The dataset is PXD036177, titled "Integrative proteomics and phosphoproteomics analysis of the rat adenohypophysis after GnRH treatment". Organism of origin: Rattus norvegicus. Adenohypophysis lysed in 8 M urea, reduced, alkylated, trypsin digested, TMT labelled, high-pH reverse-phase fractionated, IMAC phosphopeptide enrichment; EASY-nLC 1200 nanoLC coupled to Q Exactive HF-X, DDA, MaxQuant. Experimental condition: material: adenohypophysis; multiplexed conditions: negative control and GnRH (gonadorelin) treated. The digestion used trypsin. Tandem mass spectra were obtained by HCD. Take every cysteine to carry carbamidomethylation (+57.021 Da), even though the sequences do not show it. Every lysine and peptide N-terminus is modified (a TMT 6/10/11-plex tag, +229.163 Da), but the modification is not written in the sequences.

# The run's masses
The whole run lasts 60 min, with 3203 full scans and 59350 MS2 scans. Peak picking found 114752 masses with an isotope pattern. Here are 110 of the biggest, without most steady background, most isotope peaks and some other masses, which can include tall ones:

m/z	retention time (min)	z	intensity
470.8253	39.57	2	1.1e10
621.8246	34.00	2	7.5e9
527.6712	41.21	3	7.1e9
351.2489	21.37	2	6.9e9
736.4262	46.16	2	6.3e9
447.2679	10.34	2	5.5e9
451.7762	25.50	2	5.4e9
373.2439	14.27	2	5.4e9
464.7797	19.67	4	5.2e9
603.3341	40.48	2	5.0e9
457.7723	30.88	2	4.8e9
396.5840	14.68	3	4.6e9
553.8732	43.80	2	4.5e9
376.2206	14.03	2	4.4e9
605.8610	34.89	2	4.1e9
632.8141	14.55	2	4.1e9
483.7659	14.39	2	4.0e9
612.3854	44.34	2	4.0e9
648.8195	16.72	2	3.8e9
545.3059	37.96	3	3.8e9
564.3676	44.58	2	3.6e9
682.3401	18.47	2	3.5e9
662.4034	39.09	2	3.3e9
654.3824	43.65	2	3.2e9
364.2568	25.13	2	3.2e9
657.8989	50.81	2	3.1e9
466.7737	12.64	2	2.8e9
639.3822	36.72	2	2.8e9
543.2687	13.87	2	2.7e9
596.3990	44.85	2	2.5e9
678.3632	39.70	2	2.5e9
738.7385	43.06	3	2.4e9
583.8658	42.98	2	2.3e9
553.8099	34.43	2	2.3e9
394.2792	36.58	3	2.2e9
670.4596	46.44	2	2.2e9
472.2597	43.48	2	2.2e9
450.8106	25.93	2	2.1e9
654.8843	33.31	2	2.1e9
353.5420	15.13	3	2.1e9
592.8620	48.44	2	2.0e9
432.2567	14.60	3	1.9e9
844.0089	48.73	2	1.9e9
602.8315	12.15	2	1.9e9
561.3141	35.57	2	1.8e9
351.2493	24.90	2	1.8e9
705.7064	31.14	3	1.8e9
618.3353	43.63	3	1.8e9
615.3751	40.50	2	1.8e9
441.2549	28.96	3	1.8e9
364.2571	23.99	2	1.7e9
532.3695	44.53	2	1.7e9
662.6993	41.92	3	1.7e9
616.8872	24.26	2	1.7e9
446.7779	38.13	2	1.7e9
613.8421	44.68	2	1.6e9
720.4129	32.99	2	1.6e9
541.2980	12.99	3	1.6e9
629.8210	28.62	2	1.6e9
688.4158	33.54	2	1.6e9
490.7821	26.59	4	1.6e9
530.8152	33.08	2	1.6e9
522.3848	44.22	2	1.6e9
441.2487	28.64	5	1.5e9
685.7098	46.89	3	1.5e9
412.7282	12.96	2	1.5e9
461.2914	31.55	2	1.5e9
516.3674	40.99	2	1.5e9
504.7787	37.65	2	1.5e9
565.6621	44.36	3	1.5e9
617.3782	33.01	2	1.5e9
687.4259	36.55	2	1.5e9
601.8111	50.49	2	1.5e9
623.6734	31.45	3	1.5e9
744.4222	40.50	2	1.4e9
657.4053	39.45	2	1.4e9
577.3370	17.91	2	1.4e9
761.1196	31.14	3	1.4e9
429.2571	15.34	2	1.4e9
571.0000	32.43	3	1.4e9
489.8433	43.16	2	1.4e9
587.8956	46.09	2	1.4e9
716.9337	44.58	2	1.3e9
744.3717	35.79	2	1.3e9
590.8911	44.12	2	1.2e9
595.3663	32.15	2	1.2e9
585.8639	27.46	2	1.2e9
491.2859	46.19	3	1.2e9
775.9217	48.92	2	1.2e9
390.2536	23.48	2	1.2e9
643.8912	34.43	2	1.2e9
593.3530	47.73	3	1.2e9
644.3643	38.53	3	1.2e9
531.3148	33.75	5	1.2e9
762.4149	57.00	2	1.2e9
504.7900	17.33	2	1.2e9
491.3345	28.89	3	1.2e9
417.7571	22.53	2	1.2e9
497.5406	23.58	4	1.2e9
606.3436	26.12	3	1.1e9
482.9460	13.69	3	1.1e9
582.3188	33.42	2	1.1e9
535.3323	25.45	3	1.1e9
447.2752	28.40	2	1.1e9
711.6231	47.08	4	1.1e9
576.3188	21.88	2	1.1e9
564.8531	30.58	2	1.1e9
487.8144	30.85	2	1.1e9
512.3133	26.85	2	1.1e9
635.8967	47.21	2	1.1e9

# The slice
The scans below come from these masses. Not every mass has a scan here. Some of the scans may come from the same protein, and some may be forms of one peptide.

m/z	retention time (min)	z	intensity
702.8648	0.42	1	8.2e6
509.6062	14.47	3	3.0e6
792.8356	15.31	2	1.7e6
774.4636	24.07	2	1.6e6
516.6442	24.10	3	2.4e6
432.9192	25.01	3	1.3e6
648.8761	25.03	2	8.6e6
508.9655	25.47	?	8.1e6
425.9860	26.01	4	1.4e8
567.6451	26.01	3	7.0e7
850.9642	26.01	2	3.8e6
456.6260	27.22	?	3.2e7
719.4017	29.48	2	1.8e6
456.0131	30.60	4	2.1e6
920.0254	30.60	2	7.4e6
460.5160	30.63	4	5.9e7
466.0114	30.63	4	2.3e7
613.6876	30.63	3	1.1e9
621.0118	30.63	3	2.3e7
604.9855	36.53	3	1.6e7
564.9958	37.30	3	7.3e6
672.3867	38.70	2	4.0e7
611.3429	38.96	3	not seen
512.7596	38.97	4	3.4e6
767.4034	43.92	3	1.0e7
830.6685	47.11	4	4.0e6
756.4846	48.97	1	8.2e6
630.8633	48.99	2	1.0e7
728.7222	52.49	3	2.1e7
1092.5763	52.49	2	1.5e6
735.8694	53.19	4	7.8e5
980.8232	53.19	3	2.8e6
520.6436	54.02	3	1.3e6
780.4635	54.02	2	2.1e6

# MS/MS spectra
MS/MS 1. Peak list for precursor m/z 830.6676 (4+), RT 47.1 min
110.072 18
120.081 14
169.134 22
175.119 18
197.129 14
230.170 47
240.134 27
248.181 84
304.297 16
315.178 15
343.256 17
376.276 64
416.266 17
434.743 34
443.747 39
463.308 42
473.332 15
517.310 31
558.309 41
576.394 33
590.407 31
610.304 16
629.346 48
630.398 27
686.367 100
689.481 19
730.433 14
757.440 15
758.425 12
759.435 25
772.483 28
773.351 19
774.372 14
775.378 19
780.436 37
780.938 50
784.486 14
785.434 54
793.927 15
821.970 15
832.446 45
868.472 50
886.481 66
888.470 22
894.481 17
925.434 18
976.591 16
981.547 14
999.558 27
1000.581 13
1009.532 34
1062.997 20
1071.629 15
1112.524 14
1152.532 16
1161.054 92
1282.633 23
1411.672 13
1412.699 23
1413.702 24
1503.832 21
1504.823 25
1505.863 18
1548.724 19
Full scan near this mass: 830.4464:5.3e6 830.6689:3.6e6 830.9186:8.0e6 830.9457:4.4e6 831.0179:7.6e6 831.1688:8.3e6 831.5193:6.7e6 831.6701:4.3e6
Fragment assignments: 175.119 y1; 416.266 y4; 517.310 y5; 630.398 y6; 759.435 y7; 1009.532 y9; 1282.633 y12; 1411.672 y13; 1548.724 y14; 1062.997 y18++; 1112.524 y19++; 1161.054 y20++; 774.372 y20+++; 558.309 b3; 629.346 b4; 686.367 b5; 785.434 b6; 886.481 b7; 999.558 b8; 1152.532 y20-NH3++; 868.472 b7-H2O; 981.547 b8-H2O; 757.440 a6; 169.134 internal PV-CO; 197.129 internal PV; 110.072 imm H; 120.081 imm F; 230.170 intact tag
Top candidate: DNVAGVTLPVFEHYHEGTDSYELTGLAR
Estimated probability: 0.99
Not ruled out: none close

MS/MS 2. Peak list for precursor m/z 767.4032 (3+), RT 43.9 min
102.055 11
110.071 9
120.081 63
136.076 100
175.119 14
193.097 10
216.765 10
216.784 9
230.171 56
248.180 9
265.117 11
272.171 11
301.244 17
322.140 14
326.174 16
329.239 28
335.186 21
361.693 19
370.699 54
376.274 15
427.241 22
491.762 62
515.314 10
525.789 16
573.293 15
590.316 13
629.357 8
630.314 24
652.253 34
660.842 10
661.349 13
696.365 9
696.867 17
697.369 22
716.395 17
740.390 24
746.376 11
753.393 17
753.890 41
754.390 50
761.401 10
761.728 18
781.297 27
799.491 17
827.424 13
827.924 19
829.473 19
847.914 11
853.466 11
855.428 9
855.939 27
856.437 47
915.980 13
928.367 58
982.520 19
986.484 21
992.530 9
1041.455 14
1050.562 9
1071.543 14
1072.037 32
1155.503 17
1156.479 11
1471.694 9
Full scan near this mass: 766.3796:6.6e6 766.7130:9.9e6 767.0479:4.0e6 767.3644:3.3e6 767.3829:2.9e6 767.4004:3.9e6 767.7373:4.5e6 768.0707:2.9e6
Fragment assignments: 175.119 y1; 272.171 y2; 1050.562 y6; 525.789 y6++; 590.316 y7++; 1471.694 y9; 986.484 y13++; 329.239 b1; 515.314 b2; 629.357 b3; 716.395 b4; 829.473 b5; 992.530 b6; 827.424 y11-H2O++; 827.924 y11-NH3++; 301.244 a1; 761.401 precursor-H2O+++; 761.728 precursor-NH3+++; 102.055 imm E; 120.081 imm F; 136.076 imm Y; 230.171 intact tag
Top candidate: VWNSIYEENCFKPR
Estimated probability: 0.99
Not ruled out: none close
Likely interfering peptide: THNSALEYNIFEGMECR (3+), giving 652.253 y5; 740.390 b5; 781.297 y6; 853.466 b6; 928.367 y7; 982.520 b7

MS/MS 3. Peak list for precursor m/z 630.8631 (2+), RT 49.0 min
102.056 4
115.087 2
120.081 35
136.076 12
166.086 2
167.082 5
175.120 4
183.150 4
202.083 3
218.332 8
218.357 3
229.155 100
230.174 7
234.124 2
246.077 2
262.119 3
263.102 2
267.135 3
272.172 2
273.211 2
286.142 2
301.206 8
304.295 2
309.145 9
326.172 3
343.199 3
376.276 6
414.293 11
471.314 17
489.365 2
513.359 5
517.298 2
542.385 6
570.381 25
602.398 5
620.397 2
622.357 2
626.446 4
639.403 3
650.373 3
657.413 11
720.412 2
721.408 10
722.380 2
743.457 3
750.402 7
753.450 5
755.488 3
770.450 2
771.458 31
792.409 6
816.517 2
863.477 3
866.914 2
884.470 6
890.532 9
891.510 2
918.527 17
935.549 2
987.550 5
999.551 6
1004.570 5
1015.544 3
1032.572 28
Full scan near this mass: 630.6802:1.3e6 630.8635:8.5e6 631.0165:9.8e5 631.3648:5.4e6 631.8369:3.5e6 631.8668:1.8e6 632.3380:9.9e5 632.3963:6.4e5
Fragment assignments: 229.155 y2; 343.199 y3; 301.206 b1; 414.293 b2; 471.314 b3; 570.381 b4; 657.413 b5; 771.458 b6; 918.527 b7; 1032.572 b8; 326.172 y3-NH3; 639.403 b5-H2O; 753.450 b6-H2O; 1015.544 b8-NH3; 273.211 a1; 542.385 a4; 890.532 a7; 1004.570 a8; 202.083 internal SN; 234.124 internal NF-CO; 262.119 internal NF; 120.081 imm F
Top candidate: AIGVSNFNPL
Estimated probability: 0.99
Not ruled out: none close

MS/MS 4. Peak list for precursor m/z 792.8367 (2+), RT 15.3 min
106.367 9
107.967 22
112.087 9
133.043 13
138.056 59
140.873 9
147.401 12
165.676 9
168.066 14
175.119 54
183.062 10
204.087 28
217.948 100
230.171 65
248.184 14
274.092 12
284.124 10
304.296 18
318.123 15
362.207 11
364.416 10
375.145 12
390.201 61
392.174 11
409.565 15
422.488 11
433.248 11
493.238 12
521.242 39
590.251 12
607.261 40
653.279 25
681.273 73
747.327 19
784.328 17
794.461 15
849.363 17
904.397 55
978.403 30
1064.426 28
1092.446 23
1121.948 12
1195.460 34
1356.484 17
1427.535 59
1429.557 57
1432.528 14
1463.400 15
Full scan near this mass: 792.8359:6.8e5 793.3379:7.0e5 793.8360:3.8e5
Fragment assignments: 175.119 y1; 392.174 y3; 607.261 y5; 904.397 y8; 1064.426 y9; 1195.460 y10; 390.201 b1; 521.242 b2; 681.273 b3; 849.363 b5; 978.403 b6; 1092.446 b7; 318.123 y2-NH3; 375.145 y3-NH3; 362.207 a1; 653.279 a3; 784.328 precursor-NH3++; 112.087 imm R-NH3; 133.043 imm C(cam); 230.171 intact tag
Top candidate: CMCPAENTGCR
Estimated probability: 0.99
Not ruled out: none close

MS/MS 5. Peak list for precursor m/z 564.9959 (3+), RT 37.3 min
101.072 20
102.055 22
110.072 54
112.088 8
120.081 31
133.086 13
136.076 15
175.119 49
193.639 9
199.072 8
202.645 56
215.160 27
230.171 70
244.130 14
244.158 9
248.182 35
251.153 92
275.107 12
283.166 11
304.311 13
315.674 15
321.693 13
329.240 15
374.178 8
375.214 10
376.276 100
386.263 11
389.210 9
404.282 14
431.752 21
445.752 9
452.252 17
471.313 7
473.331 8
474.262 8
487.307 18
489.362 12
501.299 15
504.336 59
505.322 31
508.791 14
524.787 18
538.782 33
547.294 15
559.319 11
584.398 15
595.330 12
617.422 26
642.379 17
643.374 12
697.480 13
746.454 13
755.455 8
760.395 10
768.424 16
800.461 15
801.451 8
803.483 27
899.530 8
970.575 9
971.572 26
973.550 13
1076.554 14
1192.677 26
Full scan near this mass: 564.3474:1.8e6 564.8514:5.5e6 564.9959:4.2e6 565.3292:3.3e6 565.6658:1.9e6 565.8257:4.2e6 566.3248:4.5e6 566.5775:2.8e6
Fragment assignments: 376.276 y1; 504.336 y2; 617.422 y3; 746.454 y4; 803.483 y5; 1192.677 y8; 193.639 b1++; 501.299 b2; 251.153 b2++; 315.674 b3++; 389.210 b4++; 445.752 b5++; 474.262 b6++; 1076.554 b7; 538.782 b7++; 595.330 b8++; 487.307 y2-NH3; 244.158 y2-NH3++; 899.530 y6-NH3; 559.319 precursor-NH3+++; 101.072 imm Q; 102.055 imm E; 112.088 imm R-NH3; 120.081 imm F; 230.171 intact tag
Top candidate: RN(deam)EFLGELQK
Estimated probability: 0.99
Not ruled out: none close

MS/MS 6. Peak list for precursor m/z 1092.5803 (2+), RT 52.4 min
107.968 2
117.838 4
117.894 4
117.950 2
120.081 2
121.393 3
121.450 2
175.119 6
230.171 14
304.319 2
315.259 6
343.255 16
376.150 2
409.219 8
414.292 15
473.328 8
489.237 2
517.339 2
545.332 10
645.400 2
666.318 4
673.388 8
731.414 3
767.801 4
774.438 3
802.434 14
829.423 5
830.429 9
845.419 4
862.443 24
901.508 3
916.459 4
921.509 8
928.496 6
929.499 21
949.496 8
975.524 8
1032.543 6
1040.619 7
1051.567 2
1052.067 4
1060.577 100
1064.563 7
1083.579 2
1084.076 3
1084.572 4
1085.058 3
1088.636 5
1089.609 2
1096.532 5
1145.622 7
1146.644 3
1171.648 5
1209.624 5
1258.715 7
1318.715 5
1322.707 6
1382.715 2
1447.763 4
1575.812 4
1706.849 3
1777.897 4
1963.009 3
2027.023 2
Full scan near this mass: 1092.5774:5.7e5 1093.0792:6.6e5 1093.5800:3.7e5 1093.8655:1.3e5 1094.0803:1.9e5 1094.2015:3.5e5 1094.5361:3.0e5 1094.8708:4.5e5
Fragment assignments: 175.119 y1; 409.219 y3; 666.318 y6; 862.443 y8; 975.524 y9; 1382.715 y12; 343.255 b1; 414.292 b2; 545.332 b3; 673.388 b4; 802.434 b5; 949.496 b6; 1096.532 b7; 1209.624 b8; 1322.707 b9; 845.419 y8-NH3; 1171.648 y11-CH4SO; 1318.715 y12-CH4SO; 1447.763 y13-CH4SO; 1575.812 y14-CH4SO; 1706.849 y15-CH4SO; 1777.897 y16-CH4SO; 1032.543 b7-CH4SO; 1145.622 b8-CH4SO; 1258.715 b9-CH4SO; 315.259 a1; 517.339 a3; 645.400 a4; 774.438 a5; 921.509 a6; 1060.577 precursor-CH4SO++; 1083.579 precursor-H2O++; 120.081 imm F; 230.171 intact tag; 1084.076 precursor-H2O++ 13C; 1084.572 precursor-H2O++ 13C2
Top candidate: LAMQEFM(ox)ILPVGAESFR
Estimated probability: 0.99
Not ruled out: none close

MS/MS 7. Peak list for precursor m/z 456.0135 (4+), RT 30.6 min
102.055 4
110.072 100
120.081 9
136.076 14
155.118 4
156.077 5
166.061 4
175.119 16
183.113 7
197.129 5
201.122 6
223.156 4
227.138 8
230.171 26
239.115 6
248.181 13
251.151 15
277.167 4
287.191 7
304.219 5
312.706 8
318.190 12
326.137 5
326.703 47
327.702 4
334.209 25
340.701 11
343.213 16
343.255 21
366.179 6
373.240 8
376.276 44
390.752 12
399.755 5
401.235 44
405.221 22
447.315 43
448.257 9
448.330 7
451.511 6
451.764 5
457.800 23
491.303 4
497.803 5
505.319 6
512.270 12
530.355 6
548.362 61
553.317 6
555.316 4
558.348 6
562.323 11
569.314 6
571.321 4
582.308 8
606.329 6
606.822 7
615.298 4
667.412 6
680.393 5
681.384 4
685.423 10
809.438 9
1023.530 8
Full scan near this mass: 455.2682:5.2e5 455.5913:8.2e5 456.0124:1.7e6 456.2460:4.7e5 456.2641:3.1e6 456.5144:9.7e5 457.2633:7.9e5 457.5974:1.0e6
Fragment assignments: 376.276 y1; 447.315 y2; 548.362 y3; 685.423 y4; 343.213 y4++; 399.755 y5++; 571.321 y8++; 287.191 b1; 401.235 b2; 680.393 b5; 809.438 b6; 1023.530 b8; 530.355 y3-H2O; 667.412 y4-H2O; 334.209 y4-H2O++; 390.752 y5-H2O++; 497.803 y7-H2O++; 562.323 y8-H2O++; 373.240 a2; 451.511 precursor-H2O++++; 155.118 internal T(-h2o)V-CO; 183.113 internal T(-h2o)V; 223.156 internal LH-CO; 239.115 internal HT; 251.151 internal LH; 366.179 internal DLH; 102.055 imm E; 110.072 imm H; 230.171 intact tag; 451.764 precursor-H2O++++ 13C
Top candidate: GNPT(-h2o)VEVDLHTAK
Estimated probability: 0.70
Not ruled out: GNPTVE(-h2o)VDLHTAK 0.10
The doubt is over which residue is modified.

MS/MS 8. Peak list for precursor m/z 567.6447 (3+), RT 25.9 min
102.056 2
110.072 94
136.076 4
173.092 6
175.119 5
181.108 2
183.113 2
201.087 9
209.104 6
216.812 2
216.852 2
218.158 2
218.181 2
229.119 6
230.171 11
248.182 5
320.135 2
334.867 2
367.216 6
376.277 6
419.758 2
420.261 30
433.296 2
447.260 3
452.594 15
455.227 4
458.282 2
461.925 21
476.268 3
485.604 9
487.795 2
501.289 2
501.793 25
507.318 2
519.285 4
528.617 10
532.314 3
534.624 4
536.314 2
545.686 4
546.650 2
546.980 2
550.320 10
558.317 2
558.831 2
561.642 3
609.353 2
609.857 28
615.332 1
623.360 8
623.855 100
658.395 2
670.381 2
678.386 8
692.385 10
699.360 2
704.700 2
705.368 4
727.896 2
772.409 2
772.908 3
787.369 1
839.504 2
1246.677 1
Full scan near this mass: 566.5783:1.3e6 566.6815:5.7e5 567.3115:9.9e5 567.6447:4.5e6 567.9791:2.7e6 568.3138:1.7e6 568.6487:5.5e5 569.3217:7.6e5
Fragment assignments: 455.227 y4; 839.504 b3; 420.261 b3++; 501.793 b4++; 550.320 b5++; 623.855 b6++; 692.385 b7++; 727.896 b8++; 229.119 y2-H2O; 615.332 b6-NH3++; 561.642 precursor-H2O+++; 173.092 internal AE-CO; 181.108 internal HA-CO; 201.087 internal AE; 209.104 internal HA; 102.056 imm E; 110.072 imm H; 136.076 imm Y; 230.171 intact tag
Top candidate: HKDYPFHAEV
Estimated probability: 0.99
Not ruled out: none close

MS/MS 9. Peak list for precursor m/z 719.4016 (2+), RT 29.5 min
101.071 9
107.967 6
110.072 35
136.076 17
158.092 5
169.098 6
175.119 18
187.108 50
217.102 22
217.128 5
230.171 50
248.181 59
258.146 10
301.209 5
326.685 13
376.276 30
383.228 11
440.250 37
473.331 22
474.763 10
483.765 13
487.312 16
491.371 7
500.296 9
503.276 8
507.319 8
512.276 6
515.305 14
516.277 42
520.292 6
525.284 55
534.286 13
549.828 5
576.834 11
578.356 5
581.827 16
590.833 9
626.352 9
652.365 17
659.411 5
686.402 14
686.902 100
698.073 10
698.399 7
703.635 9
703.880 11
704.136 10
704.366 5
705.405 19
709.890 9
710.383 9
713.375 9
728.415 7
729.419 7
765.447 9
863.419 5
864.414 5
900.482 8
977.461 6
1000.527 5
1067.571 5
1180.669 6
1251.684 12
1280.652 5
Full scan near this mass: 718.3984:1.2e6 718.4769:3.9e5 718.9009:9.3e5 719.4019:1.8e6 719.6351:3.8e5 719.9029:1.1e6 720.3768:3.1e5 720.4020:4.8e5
Fragment assignments: 187.108 y2; 258.146 y3; 301.209 b1; 515.305 b3; 652.365 b4; 765.447 b5; 440.250 b6++; 483.765 b7++; 1067.571 b8; 534.286 b8++; 1180.669 b9; 590.833 b9++; 1251.684 b10; 626.352 b10++; 169.098 y2-H2O; 474.763 b7-H2O++; 525.284 b8-H2O++; 581.827 b9-H2O++; 487.312 a3; 383.228 internal TIAP; 110.072 imm H; 230.171 intact tag
Top candidate: AVDHINSTIAPA
Estimated probability: 0.99
Not ruled out: none close

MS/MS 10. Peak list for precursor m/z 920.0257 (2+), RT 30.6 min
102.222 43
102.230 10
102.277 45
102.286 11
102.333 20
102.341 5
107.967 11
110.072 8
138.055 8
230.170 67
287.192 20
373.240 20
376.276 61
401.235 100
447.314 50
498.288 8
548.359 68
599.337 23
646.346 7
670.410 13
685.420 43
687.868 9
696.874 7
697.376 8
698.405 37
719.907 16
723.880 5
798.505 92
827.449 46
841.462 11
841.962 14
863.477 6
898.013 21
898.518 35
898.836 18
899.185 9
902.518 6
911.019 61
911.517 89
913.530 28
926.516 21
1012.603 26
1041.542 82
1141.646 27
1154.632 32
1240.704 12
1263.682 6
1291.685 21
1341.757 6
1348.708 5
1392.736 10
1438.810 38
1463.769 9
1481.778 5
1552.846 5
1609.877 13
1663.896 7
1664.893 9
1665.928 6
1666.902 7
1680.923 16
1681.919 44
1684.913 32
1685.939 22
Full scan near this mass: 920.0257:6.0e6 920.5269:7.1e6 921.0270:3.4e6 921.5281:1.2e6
Fragment assignments: 376.276 y1; 447.314 y2; 548.359 y3; 685.420 y4; 798.505 y5; 913.530 y6; 1012.603 y7; 1141.646 y8; 1240.704 y9; 1341.757 y10; 1438.810 y11; 719.907 y11++; 1552.846 y12; 287.192 b1; 401.235 b2; 498.288 b3; 599.337 b4; 698.405 b5; 827.449 b6; 926.516 b7; 1041.542 b8; 1154.632 b9; 1291.685 b10; 646.346 b10++; 1392.736 b11; 696.874 b11++; 1463.769 b12; 687.868 b11-H2O++; 723.880 b12-NH3++; 373.240 a2; 670.410 a5; 898.518 a7; 911.019 precursor-H2O++; 911.517 precursor-NH3++; 110.072 imm H; 230.170 intact tag; 697.376 b11++ 13C
Top candidate: GNPTVEVDLHTAK
Estimated probability: 0.99
Not ruled out: none close

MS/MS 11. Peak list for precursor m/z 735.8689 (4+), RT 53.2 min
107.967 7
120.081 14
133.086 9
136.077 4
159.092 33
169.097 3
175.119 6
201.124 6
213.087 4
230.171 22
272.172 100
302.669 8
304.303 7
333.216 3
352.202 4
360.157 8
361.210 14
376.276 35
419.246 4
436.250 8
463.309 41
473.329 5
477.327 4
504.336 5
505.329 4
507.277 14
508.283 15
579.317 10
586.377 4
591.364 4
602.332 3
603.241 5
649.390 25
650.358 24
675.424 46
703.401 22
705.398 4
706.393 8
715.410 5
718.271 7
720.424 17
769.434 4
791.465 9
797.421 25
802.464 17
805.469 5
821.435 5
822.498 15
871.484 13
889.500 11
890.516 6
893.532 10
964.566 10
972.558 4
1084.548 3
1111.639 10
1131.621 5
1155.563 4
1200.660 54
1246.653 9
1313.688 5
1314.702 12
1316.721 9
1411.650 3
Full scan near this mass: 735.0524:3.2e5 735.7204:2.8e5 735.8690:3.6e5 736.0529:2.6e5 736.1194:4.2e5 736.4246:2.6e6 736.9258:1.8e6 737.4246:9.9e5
Fragment assignments: 376.276 y1; 463.309 y2; 649.390 y3; 720.424 y4; 791.465 y5; 507.277 b2; 703.401 b4; 802.464 b5; 889.500 b6; 1131.621 b8; 1246.653 b9; 352.202 y4-NH3++; 871.484 b6-H2O; 360.157 internal DPF; 603.241 internal PFDQD; 718.271 internal PFDQDD; 120.081 imm F; 136.077 imm Y; 159.092 imm W; 230.171 intact tag
Top candidate: NYPVVSIEDPFDQDDWAAWSK
Estimated probability: 0.99
Not ruled out: none close
Likely interfering peptide: MFAAFPTTK (2+), giving 477.327 y2; 508.283 b2; 579.317 b3; 650.358 b4; 675.424 y4; 797.421 b5; 822.498 y5; 893.532 y6; 964.566 y7; 1111.639 y8

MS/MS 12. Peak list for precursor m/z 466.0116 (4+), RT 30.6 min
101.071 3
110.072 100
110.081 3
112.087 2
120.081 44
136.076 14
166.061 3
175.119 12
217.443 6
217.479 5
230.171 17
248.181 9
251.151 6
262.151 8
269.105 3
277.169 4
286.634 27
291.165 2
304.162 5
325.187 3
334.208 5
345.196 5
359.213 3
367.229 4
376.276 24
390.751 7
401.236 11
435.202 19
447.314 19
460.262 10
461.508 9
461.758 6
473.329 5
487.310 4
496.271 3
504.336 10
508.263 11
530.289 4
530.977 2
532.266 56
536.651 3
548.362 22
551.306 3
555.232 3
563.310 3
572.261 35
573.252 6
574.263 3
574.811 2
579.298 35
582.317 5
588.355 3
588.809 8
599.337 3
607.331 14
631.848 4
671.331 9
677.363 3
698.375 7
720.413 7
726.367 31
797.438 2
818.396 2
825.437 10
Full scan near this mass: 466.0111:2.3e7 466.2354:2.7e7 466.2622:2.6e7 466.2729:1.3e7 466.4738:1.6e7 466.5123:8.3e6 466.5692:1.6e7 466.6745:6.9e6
Relative to scan 10, the neutral mass is about 21.98 Da heavier. Recurring here: that scan's b2, b4, y1, y2 and y3.
Fragment assignments: 376.276 y1; 447.314 y2; 548.362 y3; 582.317 y8++; 631.848 y9++; 401.236 b2; 599.337 b4; 334.208 y4-H2O++; 390.751 y5-H2O++; 461.508 precursor-H2O++++; 461.758 precursor-NH3++++; 110.072 imm H; 230.171 intact tag
Top candidate: GNPTVEVDLHTAK with a sodium ion in place of a proton (+21.982 Da); the site is not settled
Estimated probability: 0.90
Not ruled out: none close

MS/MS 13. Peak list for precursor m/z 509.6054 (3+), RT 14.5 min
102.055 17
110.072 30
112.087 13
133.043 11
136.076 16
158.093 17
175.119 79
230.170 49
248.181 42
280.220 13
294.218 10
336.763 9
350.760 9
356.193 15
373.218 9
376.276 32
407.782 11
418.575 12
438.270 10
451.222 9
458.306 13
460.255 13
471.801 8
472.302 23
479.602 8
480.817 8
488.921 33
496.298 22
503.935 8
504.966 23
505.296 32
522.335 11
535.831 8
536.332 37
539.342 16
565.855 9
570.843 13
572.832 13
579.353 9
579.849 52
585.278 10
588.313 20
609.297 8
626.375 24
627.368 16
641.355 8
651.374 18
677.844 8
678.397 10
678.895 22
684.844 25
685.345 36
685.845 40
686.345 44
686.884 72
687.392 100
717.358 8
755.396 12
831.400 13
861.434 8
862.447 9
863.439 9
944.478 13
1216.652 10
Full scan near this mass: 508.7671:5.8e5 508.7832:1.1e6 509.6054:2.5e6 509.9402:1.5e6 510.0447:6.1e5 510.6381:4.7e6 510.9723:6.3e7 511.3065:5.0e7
Fragment assignments: 376.276 y1; 539.342 y2; 626.375 y3; 451.222 b5++; 503.935 precursor-NH3+++; 102.055 imm E; 112.087 imm R-NH3; 133.043 imm C(cam); 136.076 imm Y; 230.170 intact tag
Top candidate: RPCEESYK
Estimated probability: 0.85
Not ruled out: none close

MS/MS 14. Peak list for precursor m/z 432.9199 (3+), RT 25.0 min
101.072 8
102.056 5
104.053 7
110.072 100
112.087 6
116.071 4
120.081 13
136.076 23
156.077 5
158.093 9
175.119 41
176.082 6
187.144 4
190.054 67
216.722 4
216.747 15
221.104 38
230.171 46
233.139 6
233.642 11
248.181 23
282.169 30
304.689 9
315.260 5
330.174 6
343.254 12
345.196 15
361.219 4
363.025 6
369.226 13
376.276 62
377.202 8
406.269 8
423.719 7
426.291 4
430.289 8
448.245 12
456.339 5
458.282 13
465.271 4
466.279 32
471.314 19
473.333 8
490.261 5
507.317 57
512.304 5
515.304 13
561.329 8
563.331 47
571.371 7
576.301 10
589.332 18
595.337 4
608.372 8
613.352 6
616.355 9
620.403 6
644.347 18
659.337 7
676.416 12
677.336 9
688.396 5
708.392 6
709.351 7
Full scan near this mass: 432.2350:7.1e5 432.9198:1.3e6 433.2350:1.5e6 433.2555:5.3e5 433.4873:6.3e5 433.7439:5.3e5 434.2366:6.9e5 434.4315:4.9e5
Fragment assignments: 376.276 y1; 507.317 y2; 620.403 y3; 377.202 b1; 448.245 b2; 576.301 b3; 512.304 b3-CH4SO; 613.352 b4-CH4SO; 659.337 b4-H2O; 101.072 imm Q; 104.053 imm M; 230.171 intact tag
Top candidate: M(ox)AQTIMK
Estimated probability: 0.99
Not ruled out: none close

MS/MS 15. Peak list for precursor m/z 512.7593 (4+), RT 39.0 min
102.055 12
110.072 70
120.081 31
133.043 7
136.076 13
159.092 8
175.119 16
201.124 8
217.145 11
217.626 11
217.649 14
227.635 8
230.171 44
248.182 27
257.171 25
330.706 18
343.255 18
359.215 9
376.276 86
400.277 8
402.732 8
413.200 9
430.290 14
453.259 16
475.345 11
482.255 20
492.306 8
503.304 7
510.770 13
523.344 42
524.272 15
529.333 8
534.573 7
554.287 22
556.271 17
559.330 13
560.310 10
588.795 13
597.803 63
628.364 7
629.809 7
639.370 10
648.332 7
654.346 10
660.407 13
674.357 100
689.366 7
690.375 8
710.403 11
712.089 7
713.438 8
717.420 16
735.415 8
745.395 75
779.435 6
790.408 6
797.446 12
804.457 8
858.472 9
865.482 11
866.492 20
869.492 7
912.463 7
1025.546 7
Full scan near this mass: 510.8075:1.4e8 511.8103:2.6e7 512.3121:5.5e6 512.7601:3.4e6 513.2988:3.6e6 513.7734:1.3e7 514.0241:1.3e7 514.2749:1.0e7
Fragment assignments: 376.276 y1; 475.345 y2; 556.271 y7++; 629.809 y8++; 343.255 b1; 529.333 b2; 689.366 b3; 790.408 b4; 524.272 y7-CH4SO++; 110.072 imm H; 120.081 imm F; 133.043 imm C(cam); 159.092 imm W; 230.171 intact tag
Top candidate: LWCTFHDQSM(ox)VK, carrying a sodium ion in place of a proton (+21.982 Da) at an undetermined site
Estimated probability: 0.90
Not ruled out: none close

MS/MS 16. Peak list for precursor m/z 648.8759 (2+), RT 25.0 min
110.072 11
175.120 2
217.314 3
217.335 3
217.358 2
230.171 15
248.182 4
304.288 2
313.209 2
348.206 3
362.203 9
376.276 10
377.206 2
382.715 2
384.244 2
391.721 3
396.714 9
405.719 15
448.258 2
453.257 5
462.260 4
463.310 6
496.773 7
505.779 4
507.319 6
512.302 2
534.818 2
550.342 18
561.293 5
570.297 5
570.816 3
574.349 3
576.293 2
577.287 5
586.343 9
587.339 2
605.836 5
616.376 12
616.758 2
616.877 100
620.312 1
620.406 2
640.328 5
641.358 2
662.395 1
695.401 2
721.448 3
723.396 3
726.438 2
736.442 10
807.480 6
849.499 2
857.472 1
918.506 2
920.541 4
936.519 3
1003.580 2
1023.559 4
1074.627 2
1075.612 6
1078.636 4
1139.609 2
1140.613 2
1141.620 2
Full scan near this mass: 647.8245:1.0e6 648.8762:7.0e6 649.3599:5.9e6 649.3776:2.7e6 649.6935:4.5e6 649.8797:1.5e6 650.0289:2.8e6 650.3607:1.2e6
Same neutral mass as scan 14, at another charge and at about the same time. Recurring here: scan 14's b1, b3, y1, y2 and y3.
Fragment assignments: 376.276 y1; 507.319 y2; 620.406 y3; 721.448 y4; 849.499 y5; 920.541 y6; 377.206 b1; 576.293 b3; 384.244 b2-CH4SO; 512.302 b3-CH4SO; 726.438 b5-CH4SO; 857.472 b6-CH4SO; 616.877 precursor-CH4SO++; 230.171 intact tag
Top candidate: M(ox)AQTIMK
Estimated probability: 0.90
Not ruled out: none close
Likely interfering peptide: VEGAHSLSEASVSSK (3+), giving 463.310 y2; 550.342 y3; 586.343 b4; 723.396 b5; 736.442 y5; 807.480 y6; 936.519 y7; 1023.559 y8

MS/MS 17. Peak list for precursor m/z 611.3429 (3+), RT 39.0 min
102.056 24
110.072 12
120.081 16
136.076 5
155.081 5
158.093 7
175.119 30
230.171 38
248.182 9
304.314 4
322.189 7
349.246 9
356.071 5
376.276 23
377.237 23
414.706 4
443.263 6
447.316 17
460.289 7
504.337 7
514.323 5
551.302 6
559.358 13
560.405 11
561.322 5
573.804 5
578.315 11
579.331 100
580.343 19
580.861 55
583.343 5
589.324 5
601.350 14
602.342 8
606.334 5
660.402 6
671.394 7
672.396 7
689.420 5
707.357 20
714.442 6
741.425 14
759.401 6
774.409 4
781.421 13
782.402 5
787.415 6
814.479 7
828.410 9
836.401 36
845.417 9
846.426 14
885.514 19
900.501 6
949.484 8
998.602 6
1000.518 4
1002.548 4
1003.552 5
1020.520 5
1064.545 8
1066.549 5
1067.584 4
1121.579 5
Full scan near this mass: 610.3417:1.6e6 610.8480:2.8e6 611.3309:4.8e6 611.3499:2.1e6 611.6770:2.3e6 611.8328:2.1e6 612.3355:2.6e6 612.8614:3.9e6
Fragment assignments: none made
Top candidate: none found

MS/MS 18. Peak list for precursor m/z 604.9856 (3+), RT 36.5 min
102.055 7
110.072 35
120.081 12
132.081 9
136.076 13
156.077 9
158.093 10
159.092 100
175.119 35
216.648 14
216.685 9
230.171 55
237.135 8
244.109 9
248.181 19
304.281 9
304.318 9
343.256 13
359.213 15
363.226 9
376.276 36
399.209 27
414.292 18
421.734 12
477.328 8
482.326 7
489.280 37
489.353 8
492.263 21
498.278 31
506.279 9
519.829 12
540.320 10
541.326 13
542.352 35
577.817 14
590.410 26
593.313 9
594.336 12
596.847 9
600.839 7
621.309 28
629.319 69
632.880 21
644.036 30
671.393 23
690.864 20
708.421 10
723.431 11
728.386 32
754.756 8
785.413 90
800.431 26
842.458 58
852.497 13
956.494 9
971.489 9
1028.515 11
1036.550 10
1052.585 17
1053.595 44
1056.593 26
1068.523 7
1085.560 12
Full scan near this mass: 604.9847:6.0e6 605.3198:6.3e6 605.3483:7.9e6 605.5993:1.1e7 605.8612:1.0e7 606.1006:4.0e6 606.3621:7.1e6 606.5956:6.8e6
Fragment assignments: 175.119 y1; 399.209 y3; 498.278 y4; 629.319 y5; 728.386 y6; 785.413 y7; 971.489 y8; 1028.515 y9; 343.256 b1; 414.292 b2; 542.352 b3; 671.393 b4; 842.458 b6; 1085.560 b8; 158.093 y1-NH3; 1068.523 b8-NH3; 244.109 internal GW; 102.055 imm E; 110.072 imm H; 159.092 imm W; 230.171 intact tag
Top candidate: LAQENGWGVMVSHR
Estimated probability: 0.99
Not ruled out: none close

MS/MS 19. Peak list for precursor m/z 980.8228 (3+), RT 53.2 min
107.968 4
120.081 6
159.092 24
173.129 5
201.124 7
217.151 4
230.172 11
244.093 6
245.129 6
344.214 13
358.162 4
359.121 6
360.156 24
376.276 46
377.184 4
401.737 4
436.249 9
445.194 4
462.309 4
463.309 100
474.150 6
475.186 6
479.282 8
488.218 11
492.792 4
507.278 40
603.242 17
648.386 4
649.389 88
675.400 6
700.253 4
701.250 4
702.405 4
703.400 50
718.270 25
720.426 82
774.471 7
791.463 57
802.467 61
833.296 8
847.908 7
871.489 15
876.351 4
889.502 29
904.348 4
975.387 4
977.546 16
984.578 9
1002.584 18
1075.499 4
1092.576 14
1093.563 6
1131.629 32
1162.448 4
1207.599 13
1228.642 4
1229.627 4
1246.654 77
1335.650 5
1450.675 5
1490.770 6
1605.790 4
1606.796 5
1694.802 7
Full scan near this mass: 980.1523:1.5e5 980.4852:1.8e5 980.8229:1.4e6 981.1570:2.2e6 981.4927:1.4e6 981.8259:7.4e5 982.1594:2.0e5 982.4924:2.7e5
The same neutral mass as scan 11, at another charge and at about the same time. Recurring here: scan 11's b6, b8, b9, y1, y2, y3, y4 and y5.
Fragment assignments: 376.276 y1; 463.309 y2; 649.389 y3; 720.426 y4; 791.463 y5; 977.546 y6; 1092.576 y7; 1207.599 y8; 1335.650 y9; 1450.675 y10; 1694.802 y12; 847.908 y12++; 344.214 b1; 507.278 b2; 703.400 b4; 802.467 b5; 889.502 b6; 1002.584 b7; 1131.629 b8; 1246.654 b9; 1490.770 b11; 1605.790 b12; 871.489 b6-H2O; 984.578 b7-H2O; 1228.642 b9-H2O; 1229.627 b9-NH3; 479.282 a2; 675.400 a4; 774.471 a5; 173.129 internal SI-CO; 201.124 internal SI; 244.093 internal DQ; 245.129 internal PF; 358.162 internal IED; 359.121 internal DQD; 360.156 internal DPF; 445.194 internal SIED; 474.150 internal DQDD; 475.186 internal DPFD; 488.218 internal PFDQ; 603.242 internal PFDQD; 718.270 internal PFDQDD; 120.081 imm F; 159.092 imm W; 230.172 intact tag; 1606.796 b12 13C
Top candidate: NYPVVSIEDPFDQDDWAAWSK
Estimated probability: 0.99
Not ruled out: none close

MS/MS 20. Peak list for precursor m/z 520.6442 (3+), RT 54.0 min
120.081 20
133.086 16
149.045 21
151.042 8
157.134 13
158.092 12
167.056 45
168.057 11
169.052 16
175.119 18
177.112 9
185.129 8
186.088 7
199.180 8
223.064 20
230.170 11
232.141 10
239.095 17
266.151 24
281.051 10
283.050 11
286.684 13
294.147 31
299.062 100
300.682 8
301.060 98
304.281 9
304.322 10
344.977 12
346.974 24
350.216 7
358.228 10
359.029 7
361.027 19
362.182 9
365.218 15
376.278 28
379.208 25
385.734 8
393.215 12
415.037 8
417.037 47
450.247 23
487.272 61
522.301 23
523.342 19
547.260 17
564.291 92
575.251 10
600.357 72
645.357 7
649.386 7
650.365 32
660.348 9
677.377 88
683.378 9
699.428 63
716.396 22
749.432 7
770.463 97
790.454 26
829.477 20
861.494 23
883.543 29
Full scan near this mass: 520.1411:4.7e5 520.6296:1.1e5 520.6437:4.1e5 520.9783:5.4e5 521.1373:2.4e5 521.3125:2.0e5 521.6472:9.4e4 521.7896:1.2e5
Fragment assignments: 175.119 y1; 232.141 y2; 379.208 y3; 450.247 y4; 564.291 y5; 677.377 y6; 790.454 y7; 861.494 y8; 358.228 b1; 487.272 b2; 600.357 b3; 699.428 b4; 770.463 b5; 883.543 b6; 158.092 y1-NH3; 362.182 y3-NH3; 547.260 y5-NH3; 660.348 y6-NH3; 157.134 internal AL-CO; 185.129 internal AL; 186.088 internal NA; 120.081 imm F; 230.170 intact tag
Top candidate: QEIVALLNAFGR
Estimated probability: 0.99
Not ruled out: none close

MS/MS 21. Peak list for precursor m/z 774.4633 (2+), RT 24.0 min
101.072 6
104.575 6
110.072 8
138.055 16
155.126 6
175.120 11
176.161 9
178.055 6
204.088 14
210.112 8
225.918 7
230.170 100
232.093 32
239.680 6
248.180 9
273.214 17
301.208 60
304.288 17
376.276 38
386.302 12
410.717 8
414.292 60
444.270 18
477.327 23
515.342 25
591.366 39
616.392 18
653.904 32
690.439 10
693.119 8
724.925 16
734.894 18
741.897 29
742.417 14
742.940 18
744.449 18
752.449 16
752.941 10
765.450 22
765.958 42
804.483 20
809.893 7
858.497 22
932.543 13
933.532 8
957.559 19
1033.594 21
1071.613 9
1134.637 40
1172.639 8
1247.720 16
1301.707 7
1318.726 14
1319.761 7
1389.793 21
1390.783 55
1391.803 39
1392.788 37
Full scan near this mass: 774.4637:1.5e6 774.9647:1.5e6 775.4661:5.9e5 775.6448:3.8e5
Fragment assignments: 376.276 y1; 477.327 y2; 591.366 y3; 690.439 y4; 804.483 y5; 932.543 y6; 1033.594 y7; 1134.637 y8; 1247.720 y9; 301.208 b1; 414.292 b2; 515.342 b3; 616.392 b4; 744.449 b5; 858.497 b6; 957.559 b7; 1071.613 b8; 1172.639 b9; 273.214 a1; 386.302 a2; 765.450 precursor-H2O++; 765.958 precursor-NH3++; 101.072 imm Q; 230.170 intact tag
Top candidate: AITTQNVNTK
Estimated probability: 0.99
Not ruled out: none close

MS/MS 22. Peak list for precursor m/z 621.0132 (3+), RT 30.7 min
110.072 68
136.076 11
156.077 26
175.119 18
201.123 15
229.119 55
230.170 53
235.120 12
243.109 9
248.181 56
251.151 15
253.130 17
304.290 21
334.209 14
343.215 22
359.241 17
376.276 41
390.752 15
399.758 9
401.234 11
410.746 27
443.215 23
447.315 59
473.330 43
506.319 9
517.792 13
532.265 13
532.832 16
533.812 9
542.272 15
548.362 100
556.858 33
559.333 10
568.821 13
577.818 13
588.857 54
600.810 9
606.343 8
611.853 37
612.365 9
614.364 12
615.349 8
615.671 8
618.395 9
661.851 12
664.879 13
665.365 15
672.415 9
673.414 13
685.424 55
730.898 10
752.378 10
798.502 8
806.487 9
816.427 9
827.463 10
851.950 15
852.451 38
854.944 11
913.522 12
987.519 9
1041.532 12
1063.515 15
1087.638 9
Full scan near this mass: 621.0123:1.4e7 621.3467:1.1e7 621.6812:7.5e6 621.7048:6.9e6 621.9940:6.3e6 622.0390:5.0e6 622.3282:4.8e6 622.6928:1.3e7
Same neutral mass as scan 12, at another charge and at about the same time. Shared peaks include that scan's b2, y1, y2 and y3.
Fragment assignments: 376.276 y1; 447.315 y2; 548.362 y3; 685.424 y4; 343.215 y4++; 798.502 y5; 399.758 y5++; 517.792 y7++; 730.898 y11++; 401.234 b2; 1063.515 b8; 334.209 y4-H2O++; 390.752 y5-H2O++; 110.072 imm H; 230.170 intact tag
Top candidate: GNPTVEVDLHTAK with a sodium ion in place of a proton (+21.982 Da); the site is not settled
Estimated probability: 0.90
Not ruled out: none close

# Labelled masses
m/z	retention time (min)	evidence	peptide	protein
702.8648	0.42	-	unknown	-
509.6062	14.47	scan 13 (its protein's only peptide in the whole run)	RPCEESYK	Art3 (rests on one peptide)
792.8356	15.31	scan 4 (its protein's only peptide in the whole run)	CMCPAENTGCR	Fbln5 (rests on one peptide)
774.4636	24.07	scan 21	AITTQNVNTK	Smad3
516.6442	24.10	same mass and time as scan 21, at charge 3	AITTQNVNTK	Smad3
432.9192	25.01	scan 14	M(ox)AQTIMK	Atp6v1d
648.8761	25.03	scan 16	M(ox)AQTIMK	Atp6v1d
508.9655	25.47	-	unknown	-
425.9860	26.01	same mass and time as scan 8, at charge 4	HKDYPFHAEV	Akr1b1
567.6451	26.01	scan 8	HKDYPFHAEV	Akr1b1
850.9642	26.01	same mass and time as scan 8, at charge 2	HKDYPFHAEV	Akr1b1
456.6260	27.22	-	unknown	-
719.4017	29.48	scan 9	AVDHINSTIAPA	Eno2
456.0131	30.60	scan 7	GNPT(-h2o)VEVDLHTAK (uncertain)	Eno2 (or a close relative), if the peptide is right
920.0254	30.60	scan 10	GNPTVEVDLHTAK	Eno2 (or a close relative)
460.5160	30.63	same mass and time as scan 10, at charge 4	GNPTVEVDLHTAK	Eno2 (or a close relative)
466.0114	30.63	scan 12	GNPTVEVDLHTAK, carrying a sodium ion in place of a proton (+21.982 Da) at an undetermined site	Eno2 (or a close relative)
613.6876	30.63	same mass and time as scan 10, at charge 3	GNPTVEVDLHTAK	Eno2 (or a close relative)
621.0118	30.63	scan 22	GNPTVEVDLHTAK, carrying a sodium ion in place of a proton (+21.982 Da) at an undetermined site	Eno2 (or a close relative)
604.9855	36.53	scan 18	LAQENGWGVMVSHR	Eno2
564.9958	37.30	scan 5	RN(deam)EFLGELQK	Septin11
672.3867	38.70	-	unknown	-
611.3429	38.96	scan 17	unknown	-
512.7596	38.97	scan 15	LWCTFHDQSM(ox)VK plus a sodium ion in place of a proton (+21.982 Da), site not determined	Akr1b1
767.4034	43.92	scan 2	VWNSIYEENCFKPR	Ero1b
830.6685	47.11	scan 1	DNVAGVTLPVFEHYHEGTDSYELTGLAR	Atp6v1d
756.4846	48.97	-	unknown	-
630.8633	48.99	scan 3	AIGVSNFNPL	Akr1b1
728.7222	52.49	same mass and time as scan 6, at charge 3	LAMQEFM(ox)ILPVGAESFR	Eno2
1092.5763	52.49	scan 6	LAMQEFM(ox)ILPVGAESFR	Eno2
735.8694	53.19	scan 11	NYPVVSIEDPFDQDDWAAWSK	Eno2
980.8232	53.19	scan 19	NYPVVSIEDPFDQDDWAAWSK	Eno2
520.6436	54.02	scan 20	QEIVALLNAFGR	Ero1b
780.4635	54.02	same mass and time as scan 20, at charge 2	QEIVALLNAFGR	Ero1b

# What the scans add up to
- Scans 1, 14 and 16: 2 peptides of V-type proton ATPase subunit D (Atp6v1d, A0A8I6A161). These scans cover residues 14-20 and 99-126 of its 247 residues.
- Scans 2 and 20: 2 peptides of Endoplasmic reticulum oxidoreductase 1 beta (Ero1b, A0ABK0LSA5). These scans cover residues 198-211 and 437-448 of its 471 residues.
- Scans 3, 8 and 15: 3 peptides of Aldo-keto reductase family 1 member B1 (Akr1b1, P07943). These scans cover residues 79-90, 156-165 and 307-316 of its 316 residues.
- Scans 6, 9, 10, 11, 12, 18, 19 and 22: 5 peptides of Gamma-enolase (Eno2, P07323). These scans cover residues 16-28, 65-76, 163-179, 286-306 and 359-372 of its 434 residues. 1 of the peptides could also come from a close relative. Scan 7 may belong here too.